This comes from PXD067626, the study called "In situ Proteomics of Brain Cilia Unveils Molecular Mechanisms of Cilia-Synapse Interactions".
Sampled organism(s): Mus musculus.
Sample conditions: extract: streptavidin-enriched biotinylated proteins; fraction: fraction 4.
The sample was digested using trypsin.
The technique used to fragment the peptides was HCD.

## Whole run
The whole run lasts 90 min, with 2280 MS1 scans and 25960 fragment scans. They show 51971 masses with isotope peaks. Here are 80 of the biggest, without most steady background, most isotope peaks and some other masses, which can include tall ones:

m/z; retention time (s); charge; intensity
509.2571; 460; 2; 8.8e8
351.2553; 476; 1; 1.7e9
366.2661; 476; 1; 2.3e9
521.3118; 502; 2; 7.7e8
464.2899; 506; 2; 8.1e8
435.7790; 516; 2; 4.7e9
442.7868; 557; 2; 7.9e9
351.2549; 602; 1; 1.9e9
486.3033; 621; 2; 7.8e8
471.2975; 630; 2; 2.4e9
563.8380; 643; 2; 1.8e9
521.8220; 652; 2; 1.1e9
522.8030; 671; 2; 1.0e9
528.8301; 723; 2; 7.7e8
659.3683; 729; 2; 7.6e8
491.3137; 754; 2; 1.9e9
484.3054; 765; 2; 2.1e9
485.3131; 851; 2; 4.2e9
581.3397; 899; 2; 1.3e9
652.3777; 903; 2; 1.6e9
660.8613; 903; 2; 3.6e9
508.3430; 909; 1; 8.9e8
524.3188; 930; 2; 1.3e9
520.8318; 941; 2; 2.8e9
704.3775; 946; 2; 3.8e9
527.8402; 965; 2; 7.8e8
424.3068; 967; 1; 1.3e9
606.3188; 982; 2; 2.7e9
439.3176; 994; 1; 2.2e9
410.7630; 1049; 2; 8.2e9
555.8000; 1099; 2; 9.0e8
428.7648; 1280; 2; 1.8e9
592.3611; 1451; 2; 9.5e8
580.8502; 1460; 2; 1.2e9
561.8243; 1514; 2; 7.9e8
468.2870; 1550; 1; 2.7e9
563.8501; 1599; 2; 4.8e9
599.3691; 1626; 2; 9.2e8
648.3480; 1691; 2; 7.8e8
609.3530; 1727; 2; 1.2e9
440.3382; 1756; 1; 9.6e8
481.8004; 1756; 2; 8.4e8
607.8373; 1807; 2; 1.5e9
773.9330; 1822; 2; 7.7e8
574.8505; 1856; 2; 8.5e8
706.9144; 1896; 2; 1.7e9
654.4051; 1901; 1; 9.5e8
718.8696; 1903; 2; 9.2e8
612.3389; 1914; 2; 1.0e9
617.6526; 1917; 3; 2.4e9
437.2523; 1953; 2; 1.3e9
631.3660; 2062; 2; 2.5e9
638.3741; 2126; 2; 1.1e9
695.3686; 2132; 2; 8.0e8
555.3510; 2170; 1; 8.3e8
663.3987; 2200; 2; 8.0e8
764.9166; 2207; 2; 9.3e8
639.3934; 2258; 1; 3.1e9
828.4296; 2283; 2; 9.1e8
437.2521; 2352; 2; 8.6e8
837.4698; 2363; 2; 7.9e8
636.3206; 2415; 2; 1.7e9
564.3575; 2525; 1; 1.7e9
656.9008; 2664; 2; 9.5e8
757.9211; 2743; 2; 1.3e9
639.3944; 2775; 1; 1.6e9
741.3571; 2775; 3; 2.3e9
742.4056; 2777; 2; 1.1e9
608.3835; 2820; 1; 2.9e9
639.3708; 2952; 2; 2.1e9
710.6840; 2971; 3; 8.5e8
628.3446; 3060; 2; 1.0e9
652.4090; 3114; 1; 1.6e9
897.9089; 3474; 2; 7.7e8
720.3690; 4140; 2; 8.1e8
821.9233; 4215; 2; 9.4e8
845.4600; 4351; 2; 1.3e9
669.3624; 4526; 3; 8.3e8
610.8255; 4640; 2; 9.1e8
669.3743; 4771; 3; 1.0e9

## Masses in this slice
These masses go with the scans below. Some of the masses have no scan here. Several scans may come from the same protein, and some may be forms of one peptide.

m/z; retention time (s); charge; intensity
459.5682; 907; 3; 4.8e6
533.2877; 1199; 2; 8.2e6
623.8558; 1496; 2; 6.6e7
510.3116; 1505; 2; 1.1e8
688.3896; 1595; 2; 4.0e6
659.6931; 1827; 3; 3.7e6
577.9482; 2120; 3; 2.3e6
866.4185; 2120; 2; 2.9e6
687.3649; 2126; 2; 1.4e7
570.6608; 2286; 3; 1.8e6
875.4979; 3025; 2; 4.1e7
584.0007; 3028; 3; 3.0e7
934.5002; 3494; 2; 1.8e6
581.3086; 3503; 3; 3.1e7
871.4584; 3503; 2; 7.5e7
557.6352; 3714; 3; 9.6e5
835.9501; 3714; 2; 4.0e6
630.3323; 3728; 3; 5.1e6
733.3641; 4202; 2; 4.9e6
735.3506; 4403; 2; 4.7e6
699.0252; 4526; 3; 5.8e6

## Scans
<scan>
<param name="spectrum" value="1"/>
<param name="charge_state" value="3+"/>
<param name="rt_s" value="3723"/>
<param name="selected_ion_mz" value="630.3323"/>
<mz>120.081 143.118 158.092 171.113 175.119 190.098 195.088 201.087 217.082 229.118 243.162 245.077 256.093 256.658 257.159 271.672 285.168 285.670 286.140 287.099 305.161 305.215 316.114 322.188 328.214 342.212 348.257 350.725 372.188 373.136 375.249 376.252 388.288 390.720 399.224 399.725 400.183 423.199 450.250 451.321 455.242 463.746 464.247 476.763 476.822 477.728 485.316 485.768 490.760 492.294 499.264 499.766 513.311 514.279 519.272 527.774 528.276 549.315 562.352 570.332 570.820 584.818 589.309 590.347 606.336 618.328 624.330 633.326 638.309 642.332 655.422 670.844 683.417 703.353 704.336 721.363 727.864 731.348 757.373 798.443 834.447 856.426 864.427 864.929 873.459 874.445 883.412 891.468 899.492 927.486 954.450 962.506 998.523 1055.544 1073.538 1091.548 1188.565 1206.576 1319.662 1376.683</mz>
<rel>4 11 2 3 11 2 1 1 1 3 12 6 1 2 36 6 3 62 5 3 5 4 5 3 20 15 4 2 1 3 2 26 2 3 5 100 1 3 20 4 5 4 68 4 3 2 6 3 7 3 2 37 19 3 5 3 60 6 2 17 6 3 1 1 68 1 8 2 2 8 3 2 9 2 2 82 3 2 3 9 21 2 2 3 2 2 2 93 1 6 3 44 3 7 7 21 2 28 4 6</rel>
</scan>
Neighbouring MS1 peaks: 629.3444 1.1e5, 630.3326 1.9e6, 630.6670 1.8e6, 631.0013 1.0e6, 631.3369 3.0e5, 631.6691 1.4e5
Proposed sequence: [TMTpro]-AHGLDEAGIDGGGIFR (99%)
Interpreted peaks:
* 120.081 = imm(F)
* 143.118 = int GL-CO
* 158.092 = y1-NH3
* 171.113 = int GL
* 175.119 = y1
* 195.088 = int HG
* 201.087 = int EA
* 217.082 = int DE-CO
* 229.118 = int LD
* 245.077 = int DE
* 257.159 = b2^2
* 285.670 = b3^2
* 286.140 = int GLD
* 287.099 = int DGGG
* 305.161 = y2-NH3
* 305.215 = whole tag
* 316.114 = int DEA
* 322.188 = y2
* 342.212 = b4^2
* 348.257 = a1
* 373.136 = int DEAG
* 376.252 = b1
* 390.720 = b5-H2O^2
* 399.725 = b5^2
* 423.199 = int HGLD
* 455.242 = b6-H2O^2
* 464.247 = b6^2
* 485.316 = a2
* 490.760 = b7-H2O^2
* 492.294 = y4
* 499.766 = b7^2
* 513.311 = b2
* 519.272 = b8-H2O^2
* 528.276 = b8^2
* 549.315 = y5
* 570.332 = b3
* 584.818 = b9^2
* 589.309 = y6-NH3
* 606.336 = y6
* 624.330 = prec-H2O^3
* 633.326 = b10-H2O^2
* 642.332 = b10^2
* 655.422 = a4
* 670.844 = b11^2
* 683.417 = b4
* 703.353 = y7-H2O
* 704.336 = y7-NH3
* 721.363 = y7
* 727.864 = b13^2
* 757.373 = y15^2
* 798.443 = b5
* 834.447 = y8
* 873.459 = y9-H2O
* 874.445 = y9-NH3
* 891.468 = y9
* 899.492 = a6
* 927.486 = b6
* 962.506 = y10
* 998.523 = b7
* 1055.544 = b8
* 1073.538 = y11-H2O
* 1091.548 = y11
* 1188.565 = y12-H2O
* 1206.576 = y12
* 1319.662 = y13
* 1376.683 = y14

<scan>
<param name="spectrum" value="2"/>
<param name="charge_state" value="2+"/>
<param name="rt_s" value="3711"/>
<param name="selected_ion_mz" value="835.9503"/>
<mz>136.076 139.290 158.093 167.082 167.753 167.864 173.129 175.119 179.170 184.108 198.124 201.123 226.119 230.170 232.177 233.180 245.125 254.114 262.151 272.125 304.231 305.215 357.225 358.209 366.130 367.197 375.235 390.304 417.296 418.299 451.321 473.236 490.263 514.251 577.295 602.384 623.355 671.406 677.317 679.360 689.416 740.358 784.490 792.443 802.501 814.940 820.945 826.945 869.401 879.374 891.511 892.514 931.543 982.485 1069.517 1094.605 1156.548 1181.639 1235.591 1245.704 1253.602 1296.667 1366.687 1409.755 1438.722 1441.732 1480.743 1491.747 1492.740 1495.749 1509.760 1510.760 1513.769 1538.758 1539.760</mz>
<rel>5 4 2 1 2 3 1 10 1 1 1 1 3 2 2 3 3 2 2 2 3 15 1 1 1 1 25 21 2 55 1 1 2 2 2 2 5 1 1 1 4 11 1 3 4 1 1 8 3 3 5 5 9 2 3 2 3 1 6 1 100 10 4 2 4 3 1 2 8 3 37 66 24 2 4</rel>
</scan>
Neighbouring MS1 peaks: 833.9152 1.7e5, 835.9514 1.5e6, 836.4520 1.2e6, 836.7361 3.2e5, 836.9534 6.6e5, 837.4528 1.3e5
Proposed sequence: [TMTpro]-LPSSIEYSDLSR (99%)
Interpreted peaks:
* 136.076 = imm(Y)
* 158.093 = y1-NH3
* 173.129 = int SI-CO
* 175.119 = y1
* 201.123 = int SI
* 245.125 = y2-NH3
* 254.114 = int PSS-H2O
* 262.151 = y2
* 272.125 = int PSS
* 305.215 = whole tag
* 357.225 = y3-H2O
* 358.209 = y3-NH3
* 366.130 = int YSD
* 375.235 = y3
* 390.304 = a1
* 418.299 = b1
* 473.236 = y4-NH3
* 490.263 = y4
* 514.251 = int PSSIE
* 577.295 = y5
* 602.384 = b3
* 671.406 = b4-H2O
* 677.317 = int PSSIEY
* 689.416 = b4
* 740.358 = y6
* 784.490 = b5-H2O
* 802.501 = b5
* 826.945 = prec-H2O^2
* 869.401 = y7
* 931.543 = b6
* 982.485 = y8
* 1069.517 = y9
* 1094.605 = b7
* 1156.548 = y10
* 1181.639 = b8
* 1235.591 = y11-H2O
* 1253.602 = y11
* 1296.667 = b9
* 1409.755 = b10

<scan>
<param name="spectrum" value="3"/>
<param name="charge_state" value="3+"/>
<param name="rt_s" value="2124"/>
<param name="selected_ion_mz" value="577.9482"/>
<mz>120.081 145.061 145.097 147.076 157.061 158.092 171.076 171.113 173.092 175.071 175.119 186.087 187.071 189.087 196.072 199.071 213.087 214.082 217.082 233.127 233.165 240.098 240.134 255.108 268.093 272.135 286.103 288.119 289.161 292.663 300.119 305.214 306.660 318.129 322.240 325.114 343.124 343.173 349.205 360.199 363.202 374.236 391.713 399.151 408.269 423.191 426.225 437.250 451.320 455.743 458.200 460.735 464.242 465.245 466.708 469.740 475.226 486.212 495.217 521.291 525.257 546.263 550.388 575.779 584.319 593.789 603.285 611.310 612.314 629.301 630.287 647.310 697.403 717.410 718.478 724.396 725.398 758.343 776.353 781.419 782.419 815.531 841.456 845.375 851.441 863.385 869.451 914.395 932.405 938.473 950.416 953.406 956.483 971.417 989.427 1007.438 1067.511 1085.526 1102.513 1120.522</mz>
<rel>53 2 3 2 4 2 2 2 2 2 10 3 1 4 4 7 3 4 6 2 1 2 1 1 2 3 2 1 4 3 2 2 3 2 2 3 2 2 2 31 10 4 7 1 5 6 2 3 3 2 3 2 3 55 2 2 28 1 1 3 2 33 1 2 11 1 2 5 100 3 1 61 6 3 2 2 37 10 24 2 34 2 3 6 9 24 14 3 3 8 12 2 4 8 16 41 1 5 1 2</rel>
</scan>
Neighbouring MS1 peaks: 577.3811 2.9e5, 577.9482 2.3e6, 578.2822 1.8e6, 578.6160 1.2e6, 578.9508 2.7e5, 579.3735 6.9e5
Proposed sequence: [TMTpro]-C[Carbamidomethyl]FLGSSETADANR (99%)
Interpreted peaks:
* 120.081 = imm(F)
* 145.061 = int GS
* 145.097 = int TA-CO
* 147.076 = int SS-CO
* 157.061 = int SS-H2O
* 158.092 = y1-NH3
* 171.113 = int LG
* 173.092 = int TA
* 175.071 = int SS
* 175.119 = y1
* 186.087 = int AN
* 187.071 = int AD
* 189.087 = int SE-CO
* 199.071 = int SE-H2O
* 217.082 = int SE
* 272.135 = y2-NH3
* 288.119 = int TAD
* 289.161 = y2
* 300.119 = int SET-H2O
* 305.214 = whole tag
* 318.129 = int SET
* 343.173 = y3-NH3
* 360.199 = y3
* 423.191 = y8-H2O^2
* 437.250 = a1
* 458.200 = y4-NH3
* 465.245 = b1
* 466.708 = y9-H2O^2
* 475.226 = y4
* 495.217 = y10-H2O^2
* 546.263 = y5
* 584.319 = a2
* 612.314 = b2
* 629.301 = y6-H2O
* 630.287 = y6-NH3
* 647.310 = y6
* 697.403 = a3
* 725.398 = b3
* 758.343 = y7-H2O
* 776.353 = y7
* 782.419 = b4
* 841.456 = a5
* 845.375 = y8-H2O
* 851.441 = b5-H2O
* 863.385 = y8
* 869.451 = b5
* 932.405 = y9-H2O
* 938.473 = b6-H2O
* 950.416 = y9
* 956.483 = b6
* 989.427 = y10-H2O
* 1007.438 = y10
* 1067.511 = b7-H2O
* 1085.526 = b7
* 1102.513 = y11-H2O
* 1120.522 = y11

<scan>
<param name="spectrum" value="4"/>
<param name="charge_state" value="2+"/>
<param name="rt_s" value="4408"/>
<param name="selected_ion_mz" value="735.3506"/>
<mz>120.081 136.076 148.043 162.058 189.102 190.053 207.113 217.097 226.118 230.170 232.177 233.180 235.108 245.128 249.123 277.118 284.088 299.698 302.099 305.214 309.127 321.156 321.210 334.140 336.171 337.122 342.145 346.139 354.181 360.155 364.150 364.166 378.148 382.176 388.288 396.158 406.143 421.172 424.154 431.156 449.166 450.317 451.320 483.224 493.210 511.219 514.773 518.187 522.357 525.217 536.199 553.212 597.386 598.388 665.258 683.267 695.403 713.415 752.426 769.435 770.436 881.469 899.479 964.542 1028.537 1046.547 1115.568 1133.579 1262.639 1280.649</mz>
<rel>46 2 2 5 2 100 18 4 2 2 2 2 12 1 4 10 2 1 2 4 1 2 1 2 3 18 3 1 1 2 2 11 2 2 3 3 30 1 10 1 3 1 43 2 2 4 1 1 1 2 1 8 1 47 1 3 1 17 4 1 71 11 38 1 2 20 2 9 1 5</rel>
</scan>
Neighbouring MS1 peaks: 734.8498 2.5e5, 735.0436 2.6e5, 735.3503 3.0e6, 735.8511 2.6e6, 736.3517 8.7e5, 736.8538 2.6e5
Proposed sequence: [Acetyl]-M[Oxidation]FSFEGDFK[TMTpro] (99%)
Interpreted peaks:
* 120.081 = imm(F)
* 162.058 = a1
* 190.053 = b1
* 207.113 = int FS-CO
* 217.097 = int FS-H2O
* 235.108 = int FS
* 249.123 = int FE-CO
* 277.118 = int FE
* 284.088 = int EGD-H2O
* 302.099 = int EGD
* 305.214 = whole tag
* 309.127 = a2
* 334.140 = int FEG
* 337.122 = b2
* 346.139 = int SFE-H2O
* 360.155 = b3-CH4SO
* 364.150 = int SFE
* 364.166 = int FSF-H2O
* 382.176 = int FSF
* 396.158 = a3
* 406.143 = b3-H2O
* 421.172 = int SFEG
* 424.154 = b3
* 449.166 = int FEGD
* 451.320 = y1
* 511.219 = int FSFE
* 514.773 = y6-H2O^2
* 553.212 = b4-H2O
* 598.388 = y2
* 695.403 = y3-H2O
* 713.415 = y3
* 752.426 = y4-H2O
* 770.436 = y4
* 881.469 = y5-H2O
* 899.479 = y5
* 1028.537 = y6-H2O
* 1046.547 = y6
* 1115.568 = y7-H2O
* 1133.579 = y7
* 1262.639 = y8-H2O
* 1280.649 = y8

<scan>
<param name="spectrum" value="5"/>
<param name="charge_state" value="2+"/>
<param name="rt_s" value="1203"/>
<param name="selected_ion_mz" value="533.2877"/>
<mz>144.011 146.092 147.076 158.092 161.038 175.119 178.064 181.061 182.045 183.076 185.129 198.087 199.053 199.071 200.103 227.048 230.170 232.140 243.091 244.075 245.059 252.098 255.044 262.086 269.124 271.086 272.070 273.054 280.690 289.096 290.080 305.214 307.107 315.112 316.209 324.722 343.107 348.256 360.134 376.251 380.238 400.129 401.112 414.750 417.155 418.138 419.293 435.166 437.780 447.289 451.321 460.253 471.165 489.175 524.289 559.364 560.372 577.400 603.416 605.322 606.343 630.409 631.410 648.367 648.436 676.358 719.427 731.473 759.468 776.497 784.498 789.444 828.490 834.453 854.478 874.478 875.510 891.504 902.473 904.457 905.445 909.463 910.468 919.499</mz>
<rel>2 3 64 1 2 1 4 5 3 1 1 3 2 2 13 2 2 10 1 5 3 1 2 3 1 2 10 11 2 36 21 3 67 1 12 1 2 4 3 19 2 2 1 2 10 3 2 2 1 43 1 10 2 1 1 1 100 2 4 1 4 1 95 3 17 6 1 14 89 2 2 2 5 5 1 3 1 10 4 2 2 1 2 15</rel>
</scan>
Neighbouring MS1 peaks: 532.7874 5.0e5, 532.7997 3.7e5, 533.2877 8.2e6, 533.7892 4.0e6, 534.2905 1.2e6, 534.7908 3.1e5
Proposed sequence: [TMTpro]-AALAQC[Carbamidomethyl]Q (99%)
Interpreted peaks:
* 147.076 = y1
* 185.129 = int AL
* 200.103 = int AQ
* 289.096 = y2-H2O
* 290.080 = y2-NH3
* 305.214 = whole tag
* 307.107 = y2
* 348.256 = a1
* 360.134 = int AQC[Carbamidomethyl]
* 376.251 = b1
* 417.155 = y3-H2O
* 418.138 = y3-NH3
* 419.293 = a2
* 435.166 = y3
* 447.289 = b2
* 489.175 = y4-NH3
* 560.372 = b3
* 603.416 = a4
* 631.410 = b4
* 731.473 = a5
* 759.468 = b5
* 891.504 = a6
* 902.473 = b6-NH3
* 919.499 = b6

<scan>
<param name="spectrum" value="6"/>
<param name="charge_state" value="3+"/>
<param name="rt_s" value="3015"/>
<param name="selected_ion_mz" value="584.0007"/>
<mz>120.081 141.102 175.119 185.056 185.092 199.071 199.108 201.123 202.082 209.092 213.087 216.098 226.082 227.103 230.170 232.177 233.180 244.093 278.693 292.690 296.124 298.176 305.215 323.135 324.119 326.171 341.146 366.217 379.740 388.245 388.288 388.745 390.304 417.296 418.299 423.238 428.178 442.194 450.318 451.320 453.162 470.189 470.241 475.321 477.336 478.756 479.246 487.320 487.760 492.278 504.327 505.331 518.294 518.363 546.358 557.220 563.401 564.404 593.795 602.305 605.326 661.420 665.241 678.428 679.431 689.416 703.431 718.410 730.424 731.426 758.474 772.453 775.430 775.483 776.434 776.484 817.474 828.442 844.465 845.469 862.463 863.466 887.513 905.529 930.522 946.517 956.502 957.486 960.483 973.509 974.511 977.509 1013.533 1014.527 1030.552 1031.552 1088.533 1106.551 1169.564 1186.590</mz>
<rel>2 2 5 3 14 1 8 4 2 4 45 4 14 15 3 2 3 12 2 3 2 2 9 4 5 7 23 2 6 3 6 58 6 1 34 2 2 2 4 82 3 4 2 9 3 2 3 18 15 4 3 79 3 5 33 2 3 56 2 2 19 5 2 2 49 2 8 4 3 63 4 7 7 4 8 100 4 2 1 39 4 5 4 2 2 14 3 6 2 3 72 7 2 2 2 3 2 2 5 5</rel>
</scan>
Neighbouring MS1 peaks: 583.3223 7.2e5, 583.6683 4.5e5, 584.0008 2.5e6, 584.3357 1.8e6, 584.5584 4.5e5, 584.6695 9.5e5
Proposed sequence: [TMTpro]-LSPENEPDLK[TMTpro] (99%)
Interpreted peaks:
* 185.092 = int SP
* 199.108 = int PE-CO
* 209.092 = int PE-H2O
* 213.087 = int PD
* 216.098 = int EN-CO
* 226.082 = int EN-H2O
* 227.103 = int PE
* 244.093 = int EN
* 305.215 = whole tag
* 323.135 = int PEN-H2O
* 326.171 = int PDL
* 341.146 = int PEN
* 379.740 = y4-H2O^2
* 388.745 = y4^2
* 390.304 = a1
* 418.299 = b1
* 428.178 = int SPEN
* 451.320 = y1
* 470.189 = int PENE
* 477.336 = a2
* 487.320 = b2-H2O
* 505.331 = b2
* 564.404 = y2
* 661.420 = y3-H2O
* 679.431 = y3
* 703.431 = a4
* 731.426 = b4
* 758.474 = y4-H2O
* 776.484 = y4
* 817.474 = a5
* 828.442 = b5-NH3
* 845.469 = b5
* 887.513 = y5-H2O
* 905.529 = y5
* 946.517 = a6
* 956.502 = b6-H2O
* 957.486 = b6-NH3
* 974.511 = b6
* 1169.564 = b8-NH3
* 1186.590 = b8

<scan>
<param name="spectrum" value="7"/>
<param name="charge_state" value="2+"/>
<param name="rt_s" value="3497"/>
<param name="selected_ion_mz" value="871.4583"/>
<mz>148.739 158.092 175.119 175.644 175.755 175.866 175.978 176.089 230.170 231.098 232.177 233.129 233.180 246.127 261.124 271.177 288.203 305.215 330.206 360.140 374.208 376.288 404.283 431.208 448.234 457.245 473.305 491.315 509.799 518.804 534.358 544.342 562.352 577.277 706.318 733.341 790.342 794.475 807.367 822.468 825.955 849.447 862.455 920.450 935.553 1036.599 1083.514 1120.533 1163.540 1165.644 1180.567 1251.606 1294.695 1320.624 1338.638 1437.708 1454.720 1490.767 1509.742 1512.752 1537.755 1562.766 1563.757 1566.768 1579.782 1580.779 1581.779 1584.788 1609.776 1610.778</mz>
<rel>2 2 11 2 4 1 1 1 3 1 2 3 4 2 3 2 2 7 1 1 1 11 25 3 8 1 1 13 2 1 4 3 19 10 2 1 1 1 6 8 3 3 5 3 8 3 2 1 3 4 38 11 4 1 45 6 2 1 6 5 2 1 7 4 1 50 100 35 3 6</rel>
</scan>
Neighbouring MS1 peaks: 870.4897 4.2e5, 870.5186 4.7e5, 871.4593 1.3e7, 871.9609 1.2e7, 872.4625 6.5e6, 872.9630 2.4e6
Proposed sequence: [TMTpro]-VSAPYITEEC[Carbamidomethyl]LR (99%)
Interpreted peaks:
* 158.092 = y1-NH3
* 175.119 = y1
* 231.098 = int TE
* 233.129 = int PY-CO
* 261.124 = int PY
* 271.177 = y2-NH3
* 288.203 = y2
* 305.215 = whole tag
* 360.140 = int TEE
* 374.208 = int PYI
* 376.288 = a1
* 404.283 = b1
* 431.208 = y3-NH3
* 448.234 = y3
* 473.305 = b2-H2O
* 491.315 = b2
* 534.358 = a3
* 544.342 = b3-H2O
* 562.352 = b3
* 577.277 = y4
* 706.318 = y5
* 733.341 = int PYITEE
* 790.342 = y6-NH3
* 794.475 = a5
* 807.367 = y6
* 822.468 = b5
* 862.455 = prec-H2O^2
* 920.450 = y7
* 935.553 = b6
* 1036.599 = b7
* 1083.514 = y8
* 1163.540 = y9-NH3
* 1165.644 = b8
* 1180.567 = y9
* 1251.606 = y10
* 1294.695 = b9
* 1320.624 = y11-H2O
* 1338.638 = y11
* 1454.720 = b10

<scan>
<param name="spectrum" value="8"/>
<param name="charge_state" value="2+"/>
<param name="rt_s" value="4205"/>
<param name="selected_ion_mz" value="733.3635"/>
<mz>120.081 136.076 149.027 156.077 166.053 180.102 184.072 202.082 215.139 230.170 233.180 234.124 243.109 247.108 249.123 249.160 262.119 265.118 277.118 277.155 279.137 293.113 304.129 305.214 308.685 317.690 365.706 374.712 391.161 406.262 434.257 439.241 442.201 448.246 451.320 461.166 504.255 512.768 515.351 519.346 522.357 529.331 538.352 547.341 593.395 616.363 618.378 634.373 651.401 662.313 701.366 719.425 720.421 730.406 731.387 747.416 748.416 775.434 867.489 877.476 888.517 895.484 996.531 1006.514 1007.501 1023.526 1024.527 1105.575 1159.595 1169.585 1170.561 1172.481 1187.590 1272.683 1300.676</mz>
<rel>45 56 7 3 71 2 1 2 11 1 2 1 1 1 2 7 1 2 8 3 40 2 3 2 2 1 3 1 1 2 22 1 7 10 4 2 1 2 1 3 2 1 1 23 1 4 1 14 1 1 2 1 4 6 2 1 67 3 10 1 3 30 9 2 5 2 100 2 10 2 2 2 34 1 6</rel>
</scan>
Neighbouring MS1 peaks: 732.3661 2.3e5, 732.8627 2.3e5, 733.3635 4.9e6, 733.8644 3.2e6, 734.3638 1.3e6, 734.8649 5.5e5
Proposed sequence: [TMTpro]-EISNFEYLM[Oxidation] (99%)
Interpreted peaks:
* 120.081 = imm(F)
* 136.076 = imm(Y)
* 166.053 = y1
* 184.072 = int SN-H2O
* 202.082 = int SN
* 215.139 = y2-CH4SO
* 234.124 = int NF-CO
* 249.123 = int FE-CO
* 249.160 = int YL-CO
* 262.119 = int NF
* 265.118 = int EY-CO
* 277.118 = int FE
* 277.155 = int YL
* 279.137 = y2
* 293.113 = int EY
* 305.214 = whole tag
* 391.161 = int NFE
* 406.262 = a1
* 434.257 = b1
* 442.201 = y3
* 519.346 = a2
* 529.331 = b2-H2O
* 547.341 = b2
* 616.363 = b3-H2O
* 634.373 = b3
* 701.366 = prec-CH4SO^2
* 720.421 = a4
* 730.406 = b4-H2O
* 731.387 = b4-NH3
* 748.416 = b4
* 867.489 = a5
* 877.476 = b5-H2O
* 895.484 = b5
* 996.531 = a6
* 1006.514 = b6-H2O
* 1007.501 = b6-NH3
* 1024.527 = b6
* 1159.595 = a7
* 1169.585 = b7-H2O
* 1170.561 = b7-NH3
* 1187.590 = b7
* 1272.683 = a8
* 1300.676 = b8

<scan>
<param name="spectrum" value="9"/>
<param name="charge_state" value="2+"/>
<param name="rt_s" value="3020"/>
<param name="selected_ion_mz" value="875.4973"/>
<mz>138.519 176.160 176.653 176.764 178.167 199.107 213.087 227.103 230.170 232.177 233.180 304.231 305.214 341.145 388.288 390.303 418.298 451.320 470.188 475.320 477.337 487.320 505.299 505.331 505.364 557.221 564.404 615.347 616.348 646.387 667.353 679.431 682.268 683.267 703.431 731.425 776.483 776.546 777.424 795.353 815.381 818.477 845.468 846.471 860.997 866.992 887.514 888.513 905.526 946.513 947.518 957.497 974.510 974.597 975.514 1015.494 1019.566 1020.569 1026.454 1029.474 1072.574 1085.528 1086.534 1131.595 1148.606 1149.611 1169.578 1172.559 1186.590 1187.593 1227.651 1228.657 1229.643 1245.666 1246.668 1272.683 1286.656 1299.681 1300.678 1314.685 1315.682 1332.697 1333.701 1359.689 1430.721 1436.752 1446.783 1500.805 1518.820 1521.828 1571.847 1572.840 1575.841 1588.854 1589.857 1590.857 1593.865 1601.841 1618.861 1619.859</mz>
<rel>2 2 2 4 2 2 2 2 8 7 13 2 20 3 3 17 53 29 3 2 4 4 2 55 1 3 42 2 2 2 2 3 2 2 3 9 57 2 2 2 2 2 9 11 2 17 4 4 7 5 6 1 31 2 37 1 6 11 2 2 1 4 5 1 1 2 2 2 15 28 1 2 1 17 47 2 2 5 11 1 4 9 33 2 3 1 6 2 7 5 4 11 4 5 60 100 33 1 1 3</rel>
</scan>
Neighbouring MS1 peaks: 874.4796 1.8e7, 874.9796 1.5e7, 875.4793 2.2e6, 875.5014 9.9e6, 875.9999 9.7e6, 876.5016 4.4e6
The same neutral mass as scan 6, at another charge and at about the same time. Recurring here: that scan's b5, b6, b8, y1, y2, y3, y4 and y5.
Proposed sequence: [TMTpro]-LSPENEPDLK[TMTpro] (99%)
Interpreted peaks:
* 199.107 = int PE-CO
* 213.087 = int PD
* 227.103 = int PE
* 305.214 = whole tag
* 341.145 = int PEN
* 390.303 = a1
* 418.298 = b1
* 451.320 = y1
* 470.188 = int PENE
* 477.337 = a2
* 487.320 = b2-H2O
* 505.331 = b2
* 564.404 = y2
* 679.431 = y3
* 682.268 = int PENEPD
* 703.431 = a4
* 731.425 = b4
* 776.483 = y4
* 845.468 = b5
* 887.514 = y5-H2O
* 888.513 = y5-H2O 13C
* 905.526 = y5
* 946.513 = a6
* 947.518 = a6 13C
* 974.510 = b6
* 975.514 = b6 13C
* 1019.566 = y6
* 1131.595 = y7-NH3
* 1148.606 = y7
* 1149.611 = y7 13C
* 1186.590 = b8
* 1227.651 = y8-H2O
* 1228.657 = y8-H2O 13C
* 1245.666 = y8
* 1299.681 = b9
* 1314.685 = y9-H2O
* 1332.697 = y9

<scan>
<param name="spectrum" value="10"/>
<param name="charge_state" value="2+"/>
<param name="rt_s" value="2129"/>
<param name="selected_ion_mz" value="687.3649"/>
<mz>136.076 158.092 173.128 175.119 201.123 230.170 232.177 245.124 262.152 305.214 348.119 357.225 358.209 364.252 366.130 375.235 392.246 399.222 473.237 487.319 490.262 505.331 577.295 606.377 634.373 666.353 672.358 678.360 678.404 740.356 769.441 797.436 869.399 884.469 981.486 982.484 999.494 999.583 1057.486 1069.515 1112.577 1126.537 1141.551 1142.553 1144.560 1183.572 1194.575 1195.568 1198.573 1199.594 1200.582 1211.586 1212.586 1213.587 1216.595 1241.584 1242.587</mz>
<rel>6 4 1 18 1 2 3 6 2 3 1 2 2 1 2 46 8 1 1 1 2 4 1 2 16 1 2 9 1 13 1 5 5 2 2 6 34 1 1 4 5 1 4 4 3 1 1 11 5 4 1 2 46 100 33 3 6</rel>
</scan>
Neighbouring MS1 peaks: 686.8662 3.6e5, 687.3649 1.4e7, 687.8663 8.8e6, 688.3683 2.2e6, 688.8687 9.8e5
Compared with scan 2, this peptide measures about 297.17 Da lighter. Shared peaks include that scan's y1, y2, y3, y4, y5, y6, y7 and y8. Shifted by that mass: scan 2's b4 to 392.246 (b1 here), b5 to 505.331 (b2 here), b6 to 634.373 (b3 here), b7 to 797.436 (b4 here), b8 to 884.469 (b5 here).
Proposed sequence: [TMTpro]-SIEYSDLSR (99%)
Interpreted peaks:
* 136.076 = imm(Y)
* 158.092 = y1-NH3
* 173.128 = int LS-CO
* 175.119 = y1
* 201.123 = int LS
* 245.124 = y2-NH3
* 262.152 = y2
* 305.214 = whole tag
* 348.119 = int YSD-H2O
* 357.225 = y3-H2O
* 358.209 = y3-NH3
* 364.252 = a1
* 366.130 = int YSD
* 375.235 = y3
* 392.246 = b1
* 473.237 = y4-NH3
* 487.319 = b2-H2O
* 490.262 = y4
* 505.331 = b2
* 577.295 = y5
* 606.377 = a3
* 634.373 = b3
* 678.360 = prec-H2O^2
* 740.356 = y6
* 769.441 = a4
* 797.436 = b4
* 869.399 = y7
* 884.469 = b5
* 981.486 = b6-H2O
* 982.484 = y8
* 999.494 = b6
* 1112.577 = b7

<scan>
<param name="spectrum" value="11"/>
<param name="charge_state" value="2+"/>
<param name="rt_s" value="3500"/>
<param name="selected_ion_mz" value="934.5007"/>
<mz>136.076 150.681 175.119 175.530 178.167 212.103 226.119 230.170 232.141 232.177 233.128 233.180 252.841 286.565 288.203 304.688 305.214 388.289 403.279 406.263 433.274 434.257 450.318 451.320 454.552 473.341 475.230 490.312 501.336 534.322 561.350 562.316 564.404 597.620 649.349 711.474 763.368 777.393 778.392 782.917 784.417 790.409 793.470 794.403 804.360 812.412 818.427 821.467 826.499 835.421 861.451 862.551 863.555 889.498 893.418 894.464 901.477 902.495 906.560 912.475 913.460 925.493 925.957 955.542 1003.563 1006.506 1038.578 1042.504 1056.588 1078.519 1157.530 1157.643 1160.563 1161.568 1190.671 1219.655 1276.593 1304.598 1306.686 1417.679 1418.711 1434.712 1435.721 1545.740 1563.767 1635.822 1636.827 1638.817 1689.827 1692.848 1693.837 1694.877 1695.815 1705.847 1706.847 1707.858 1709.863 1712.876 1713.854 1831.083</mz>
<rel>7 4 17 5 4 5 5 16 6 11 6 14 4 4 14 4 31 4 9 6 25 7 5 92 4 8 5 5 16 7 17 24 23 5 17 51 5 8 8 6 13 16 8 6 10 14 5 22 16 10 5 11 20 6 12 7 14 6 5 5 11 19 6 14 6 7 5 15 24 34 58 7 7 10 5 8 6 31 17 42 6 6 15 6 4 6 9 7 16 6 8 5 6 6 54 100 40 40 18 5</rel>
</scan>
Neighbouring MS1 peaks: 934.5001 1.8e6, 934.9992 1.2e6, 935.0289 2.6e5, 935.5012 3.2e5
Proposed sequence: [TMTpro]-QESYTEDFIK[TMTpro] (99%)
Interpreted peaks:
* 136.076 = imm(Y)
* 305.214 = whole tag
* 433.274 = b1
* 451.320 = y1
* 534.322 = a2
* 562.316 = b2
* 564.404 = y2
* 649.349 = b3
* 711.474 = y3
* 784.417 = a4
* 794.403 = b4-H2O
* 812.412 = b4
* 826.499 = y4
* 913.460 = b5
* 925.493 = prec-H2O^2
* 955.542 = y5
* 1038.578 = y6-H2O
* 1042.504 = b6
* 1056.588 = y6
* 1157.530 = b7
* 1219.655 = y7
* 1304.598 = b8
* 1306.686 = y8
* 1417.679 = b9
* 1418.711 = y9-NH3
* 1435.721 = y9

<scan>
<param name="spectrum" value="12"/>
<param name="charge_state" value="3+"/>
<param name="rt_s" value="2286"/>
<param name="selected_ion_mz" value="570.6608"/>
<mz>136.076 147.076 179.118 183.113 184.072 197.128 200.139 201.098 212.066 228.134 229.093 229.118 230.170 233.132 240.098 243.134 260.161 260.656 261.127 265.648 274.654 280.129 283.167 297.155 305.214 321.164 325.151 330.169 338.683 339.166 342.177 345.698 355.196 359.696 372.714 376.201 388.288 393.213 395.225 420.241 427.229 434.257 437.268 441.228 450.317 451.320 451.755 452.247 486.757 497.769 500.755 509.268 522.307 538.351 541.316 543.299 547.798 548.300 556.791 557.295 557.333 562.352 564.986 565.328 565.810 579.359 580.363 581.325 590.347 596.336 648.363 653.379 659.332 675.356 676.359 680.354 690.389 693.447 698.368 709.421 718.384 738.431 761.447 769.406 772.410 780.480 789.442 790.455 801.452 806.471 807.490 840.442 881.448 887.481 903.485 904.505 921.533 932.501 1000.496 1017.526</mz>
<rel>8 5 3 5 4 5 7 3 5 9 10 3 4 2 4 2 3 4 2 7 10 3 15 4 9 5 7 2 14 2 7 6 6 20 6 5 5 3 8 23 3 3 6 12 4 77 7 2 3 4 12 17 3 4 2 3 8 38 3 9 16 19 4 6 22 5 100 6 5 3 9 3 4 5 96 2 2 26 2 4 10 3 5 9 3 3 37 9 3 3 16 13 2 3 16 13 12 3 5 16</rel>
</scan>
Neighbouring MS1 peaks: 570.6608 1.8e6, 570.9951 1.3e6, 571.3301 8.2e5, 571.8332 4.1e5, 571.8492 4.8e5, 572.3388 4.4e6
Proposed sequence: [TMTpro]-DQQLNNLEK[TMTpro] (99%)
Interpreted peaks:
* 200.139 = int LN-CO
* 201.098 = int NN-CO
* 228.134 = int LN
* 229.093 = int NN
* 243.134 = int LE
* 305.214 = whole tag
* 342.177 = int LNN
* 420.241 = b1
* 451.320 = y1
* 548.300 = b2
* 562.352 = y2-H2O
* 564.986 = prec-NH3^3
* 580.363 = y2
* 648.363 = a3
* 659.332 = b3-NH3
* 676.359 = b3
* 693.447 = y3
* 761.447 = a4
* 772.410 = b4-NH3
* 789.442 = b4
* 790.455 = y4-NH3
* 807.490 = y4
* 903.485 = b5
* 904.505 = y5-NH3
* 921.533 = y5
* 1000.496 = b6-NH3
* 1017.526 = b6

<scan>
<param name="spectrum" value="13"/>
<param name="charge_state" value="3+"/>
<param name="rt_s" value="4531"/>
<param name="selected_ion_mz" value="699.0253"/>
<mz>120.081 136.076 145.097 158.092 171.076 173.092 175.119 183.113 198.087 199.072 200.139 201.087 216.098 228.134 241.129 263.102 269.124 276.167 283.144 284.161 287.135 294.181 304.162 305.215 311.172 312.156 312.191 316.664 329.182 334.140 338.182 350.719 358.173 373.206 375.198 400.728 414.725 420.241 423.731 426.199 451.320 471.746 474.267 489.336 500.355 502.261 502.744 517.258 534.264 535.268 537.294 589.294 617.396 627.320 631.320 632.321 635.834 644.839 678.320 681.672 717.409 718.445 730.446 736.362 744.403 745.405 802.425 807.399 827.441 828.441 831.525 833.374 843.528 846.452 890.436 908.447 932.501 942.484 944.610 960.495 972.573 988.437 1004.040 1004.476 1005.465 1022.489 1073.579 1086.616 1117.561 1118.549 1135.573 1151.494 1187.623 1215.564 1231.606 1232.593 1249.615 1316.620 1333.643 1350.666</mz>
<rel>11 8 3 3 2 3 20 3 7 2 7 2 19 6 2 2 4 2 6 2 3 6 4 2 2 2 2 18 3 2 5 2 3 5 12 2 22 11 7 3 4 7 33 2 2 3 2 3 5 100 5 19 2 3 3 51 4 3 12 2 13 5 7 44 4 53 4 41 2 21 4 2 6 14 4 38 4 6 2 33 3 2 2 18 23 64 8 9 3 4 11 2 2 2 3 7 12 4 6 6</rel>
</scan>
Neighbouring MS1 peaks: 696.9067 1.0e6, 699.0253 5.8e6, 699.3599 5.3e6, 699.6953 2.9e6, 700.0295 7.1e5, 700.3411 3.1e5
Proposed sequence: [TMTpro]-DDPLTNLNTAFDVAER (99%)
Interpreted peaks:
* 120.081 = imm(F)
* 145.097 = int TA-CO
* 158.092 = y1-NH3
* 173.092 = int TA
* 175.119 = y1
* 198.087 = int TN-H2O
* 200.139 = int NL-CO
* 201.087 = int AE
* 216.098 = int TN
* 228.134 = int NL
* 263.102 = int FD
* 287.135 = y2-NH3
* 294.181 = int PLT-H2O
* 304.162 = y2
* 305.215 = whole tag
* 311.172 = int LTN-H2O
* 312.191 = int PLT
* 329.182 = int LTN
* 334.140 = int AFD
* 358.173 = y3-NH3
* 375.198 = y3
* 420.241 = b1
* 474.267 = y4
* 502.744 = y9-H2O^2
* 517.258 = b2-H2O
* 535.268 = b2
* 589.294 = y5
* 632.321 = b3
* 717.409 = a4
* 736.362 = y6
* 745.405 = b4
* 807.399 = y7
* 828.441 = b5-H2O
* 846.452 = b5
* 890.436 = y8-H2O
* 908.447 = y8
* 932.501 = a6
* 942.484 = b6-H2O
* 960.495 = b6
* 1004.476 = y9-H2O
* 1005.465 = y9-NH3
* 1022.489 = y9
* 1073.579 = b7
* 1117.561 = y10-H2O
* 1118.549 = y10-NH3
* 1135.573 = y10
* 1187.623 = b8
* 1231.606 = y11-H2O
* 1232.593 = y11-NH3
* 1249.615 = y11
* 1333.643 = y12-NH3
* 1350.666 = y12

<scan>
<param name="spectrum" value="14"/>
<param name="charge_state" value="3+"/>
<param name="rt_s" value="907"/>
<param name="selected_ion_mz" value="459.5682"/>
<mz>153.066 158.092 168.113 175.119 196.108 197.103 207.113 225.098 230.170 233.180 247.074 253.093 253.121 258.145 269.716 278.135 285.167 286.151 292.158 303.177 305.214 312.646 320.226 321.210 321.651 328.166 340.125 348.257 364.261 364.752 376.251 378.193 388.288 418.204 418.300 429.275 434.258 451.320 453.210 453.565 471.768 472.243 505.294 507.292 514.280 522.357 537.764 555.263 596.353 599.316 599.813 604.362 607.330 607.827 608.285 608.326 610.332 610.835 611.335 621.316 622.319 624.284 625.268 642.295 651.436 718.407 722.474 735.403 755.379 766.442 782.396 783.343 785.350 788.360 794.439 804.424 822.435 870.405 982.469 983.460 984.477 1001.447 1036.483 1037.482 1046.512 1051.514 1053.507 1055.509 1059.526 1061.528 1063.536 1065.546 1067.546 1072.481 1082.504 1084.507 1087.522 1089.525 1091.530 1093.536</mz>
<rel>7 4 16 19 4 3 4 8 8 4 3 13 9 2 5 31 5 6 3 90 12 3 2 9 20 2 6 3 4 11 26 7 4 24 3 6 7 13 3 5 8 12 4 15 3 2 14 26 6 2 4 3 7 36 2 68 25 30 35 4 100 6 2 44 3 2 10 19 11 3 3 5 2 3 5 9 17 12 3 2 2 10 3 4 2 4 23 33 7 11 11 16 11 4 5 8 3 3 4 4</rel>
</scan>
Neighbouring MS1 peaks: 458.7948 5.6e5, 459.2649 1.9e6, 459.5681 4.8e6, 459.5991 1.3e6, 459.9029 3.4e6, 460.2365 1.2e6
Proposed sequence: [TMTpro]-AMDLSHDQR (99%)
Interpreted peaks:
* 158.092 = y1-NH3
* 175.119 = y1
* 197.103 = int SH-CO
* 225.098 = int SH
* 247.074 = int MD
* 253.093 = int HD
* 278.135 = y4^2
* 285.167 = y2-H2O
* 286.151 = y2-NH3
* 303.177 = y2
* 305.214 = whole tag
* 312.646 = y5-H2O^2
* 321.651 = y5^2
* 340.125 = int SHD
* 348.257 = a1
* 376.251 = b1
* 378.193 = y6^2
* 418.204 = y3
* 453.210 = int DLSH
* 453.565 = prec-H2O^3
* 507.292 = b2
* 537.764 = b7^2
* 555.263 = y4
* 622.319 = b3
* 624.284 = y5-H2O
* 625.268 = y5-NH3
* 642.295 = y5
* 735.403 = b4
* 755.379 = y6
* 794.439 = a5
* 804.424 = b5-H2O
* 822.435 = b5
* 870.405 = y7
* 1001.447 = y8

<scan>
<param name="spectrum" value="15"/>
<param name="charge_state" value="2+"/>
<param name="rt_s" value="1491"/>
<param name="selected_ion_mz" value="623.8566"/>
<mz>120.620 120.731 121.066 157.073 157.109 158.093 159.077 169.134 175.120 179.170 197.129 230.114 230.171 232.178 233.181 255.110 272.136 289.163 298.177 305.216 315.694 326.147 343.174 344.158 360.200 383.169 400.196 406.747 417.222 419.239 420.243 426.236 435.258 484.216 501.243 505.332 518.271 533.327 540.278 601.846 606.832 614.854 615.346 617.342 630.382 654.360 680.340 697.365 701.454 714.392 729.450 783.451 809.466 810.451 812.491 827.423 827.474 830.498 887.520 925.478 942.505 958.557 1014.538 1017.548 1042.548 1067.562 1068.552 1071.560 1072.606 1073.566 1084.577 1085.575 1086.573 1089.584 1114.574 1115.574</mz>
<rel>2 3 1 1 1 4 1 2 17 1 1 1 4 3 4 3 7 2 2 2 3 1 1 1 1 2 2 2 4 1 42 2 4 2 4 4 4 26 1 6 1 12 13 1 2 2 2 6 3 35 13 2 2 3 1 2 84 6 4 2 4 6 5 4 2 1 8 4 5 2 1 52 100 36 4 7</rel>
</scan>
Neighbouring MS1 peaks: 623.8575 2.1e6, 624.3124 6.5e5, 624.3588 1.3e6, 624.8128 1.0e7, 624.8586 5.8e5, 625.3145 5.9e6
Proposed sequence: [TMTpro]-DIPVTGANR (99%)
Interpreted peaks:
* 157.109 = y1-H2O
* 158.093 = y1-NH3
* 159.077 = int TG
* 169.134 = int PV-CO
* 175.120 = y1
* 197.129 = int PV
* 230.114 = int TGA
* 272.136 = y2-NH3
* 289.163 = y2
* 298.177 = int PVT
* 305.216 = whole tag
* 343.174 = y3-NH3
* 344.158 = int TGAN
* 360.200 = y3
* 400.196 = y4-NH3
* 417.222 = y4
* 420.243 = b1
* 426.236 = int PVTGA
* 501.243 = y5-NH3
* 505.332 = a2
* 518.271 = y5
* 533.327 = b2
* 540.278 = int PVTGAN
* 614.854 = prec-H2O^2
* 615.346 = prec-NH3^2
* 617.342 = y6
* 630.382 = b3
* 697.365 = y7-NH3
* 701.454 = a4
* 714.392 = y7
* 729.450 = b4
* 809.466 = y8-H2O
* 810.451 = y8-NH3
* 812.491 = b5-H2O
* 827.474 = y8
* 830.498 = b5
* 887.520 = b6
* 958.557 = b7
* 1072.606 = b8

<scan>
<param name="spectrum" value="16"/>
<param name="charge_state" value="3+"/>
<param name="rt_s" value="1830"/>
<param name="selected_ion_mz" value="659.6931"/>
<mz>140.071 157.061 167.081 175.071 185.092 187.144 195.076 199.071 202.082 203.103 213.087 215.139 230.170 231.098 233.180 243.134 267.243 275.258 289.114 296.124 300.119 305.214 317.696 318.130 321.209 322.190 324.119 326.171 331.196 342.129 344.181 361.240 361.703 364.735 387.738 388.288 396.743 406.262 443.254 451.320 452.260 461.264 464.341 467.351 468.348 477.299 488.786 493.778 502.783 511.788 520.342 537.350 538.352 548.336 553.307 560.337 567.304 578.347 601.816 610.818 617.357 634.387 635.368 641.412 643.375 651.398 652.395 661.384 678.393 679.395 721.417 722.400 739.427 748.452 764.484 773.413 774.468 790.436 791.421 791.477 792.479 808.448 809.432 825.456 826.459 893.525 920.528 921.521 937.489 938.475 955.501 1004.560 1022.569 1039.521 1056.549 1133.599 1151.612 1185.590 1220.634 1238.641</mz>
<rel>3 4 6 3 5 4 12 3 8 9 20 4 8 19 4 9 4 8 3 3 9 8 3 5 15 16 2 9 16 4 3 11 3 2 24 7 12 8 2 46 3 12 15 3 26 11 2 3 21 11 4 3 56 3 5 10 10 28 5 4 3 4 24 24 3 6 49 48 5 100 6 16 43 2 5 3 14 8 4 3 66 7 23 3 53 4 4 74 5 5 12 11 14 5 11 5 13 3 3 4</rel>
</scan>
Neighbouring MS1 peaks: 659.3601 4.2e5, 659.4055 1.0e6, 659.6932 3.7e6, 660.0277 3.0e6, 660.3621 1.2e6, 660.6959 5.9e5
Proposed sequence: [TMTpro]-TATTLETESSNSK[TMTpro] (99%)
Interpreted peaks:
* 157.061 = int SS-H2O
* 175.071 = int SS
* 185.092 = int TT-H2O
* 187.144 = int TL-CO
* 202.082 = int SN
* 203.103 = int TT
* 213.087 = int ET-H2O
* 215.139 = int TL
* 231.098 = int ET
* 243.134 = int LE
* 289.114 = int SSN
* 300.119 = int TES-H2O
* 305.214 = whole tag
* 317.696 = y3-H2O^2
* 318.130 = int TES
* 326.171 = int TLE-H2O
* 344.181 = int TLE
* 361.703 = y4-NH3^2
* 406.262 = b1
* 451.320 = y1
* 477.299 = b2
* 520.342 = y2-H2O
* 538.352 = y2
* 560.337 = b3-H2O
* 578.347 = b3
* 634.387 = y3-H2O
* 635.368 = y3-NH3
* 651.398 = a4
* 652.395 = y3
* 661.384 = b4-H2O
* 679.395 = b4
* 721.417 = y4-H2O
* 722.400 = y4-NH3
* 739.427 = y4
* 764.484 = a5
* 774.468 = b5-H2O
* 792.479 = b5
* 808.448 = y5-H2O
* 809.432 = y5-NH3
* 826.459 = y5
* 893.525 = a6
* 921.521 = b6
* 937.489 = y6-H2O
* 938.475 = y6-NH3
* 955.501 = y6
* 1004.560 = b7-H2O
* 1022.569 = b7
* 1039.521 = y7-NH3
* 1056.549 = y7
* 1133.599 = b8-H2O
* 1151.612 = b8
* 1185.590 = y8
* 1220.634 = b9-H2O
* 1238.641 = b9

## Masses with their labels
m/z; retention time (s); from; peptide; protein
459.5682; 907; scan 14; [TMTpro]-AMDLSHDQR; Nbea
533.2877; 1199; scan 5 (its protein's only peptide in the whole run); [TMTpro]-AALAQC[Carbamidomethyl]Q; Selenow (rests on one peptide)
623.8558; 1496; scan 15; [TMTpro]-DIPVTGANR; Ube3c
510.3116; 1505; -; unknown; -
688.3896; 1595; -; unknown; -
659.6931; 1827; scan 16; [TMTpro]-TATTLETESSNSK[TMTpro]; Nbea
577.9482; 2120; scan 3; [TMTpro]-C[Carbamidomethyl]FLGSSETADANR; Nbea (or a close relative)
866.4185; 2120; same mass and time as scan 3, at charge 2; [TMTpro]-C[Carbamidomethyl]FLGSSETADANR; Nbea (or a close relative)
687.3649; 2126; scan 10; [TMTpro]-SIEYSDLSR; Ube3c
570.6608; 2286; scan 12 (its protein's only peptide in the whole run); [TMTpro]-DQQLNNLEK[TMTpro]; Kcnj16 (rests on one peptide)
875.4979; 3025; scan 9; [TMTpro]-LSPENEPDLK[TMTpro]; Ube3c
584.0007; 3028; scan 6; [TMTpro]-LSPENEPDLK[TMTpro]; Ube3c
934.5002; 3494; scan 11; [TMTpro]-QESYTEDFIK[TMTpro]; Mrps9
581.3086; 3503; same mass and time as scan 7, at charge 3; [TMTpro]-VSAPYITEEC[Carbamidomethyl]LR; Ube3c
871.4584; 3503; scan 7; [TMTpro]-VSAPYITEEC[Carbamidomethyl]LR; Ube3c
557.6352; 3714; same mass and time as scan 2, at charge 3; [TMTpro]-LPSSIEYSDLSR; Ube3c
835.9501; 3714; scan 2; [TMTpro]-LPSSIEYSDLSR; Ube3c
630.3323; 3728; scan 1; [TMTpro]-AHGLDEAGIDGGGIFR; Ube3c
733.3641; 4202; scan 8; [TMTpro]-EISNFEYLM[Oxidation]; Nbea (or a close relative)
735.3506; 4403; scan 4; [Acetyl]-M[Oxidation]FSFEGDFK[TMTpro]; Ube3c
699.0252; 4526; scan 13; [TMTpro]-DDPLTNLNTAFDVAER; Actn1

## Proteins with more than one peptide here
- Scans 1, 2, 4, 6, 7, 9, 10 and 15: 7 peptides of Ubiquitin-protein ligase E3C (Ube3c, Q80U95). These scans cover residues 1-9, 219-230, 386-397, 740-749, 759-774 and 908-916 of its 1083 residues.
- Scans 3, 8, 14 and 16: 4 peptides of Neurobeachin (Nbea, Q9EPN1). These scans cover residues 359-371, 1228-1240, 2283-2291 and 2899-2907 of its 2936 residues. 2 of the peptides could also come from a close relative.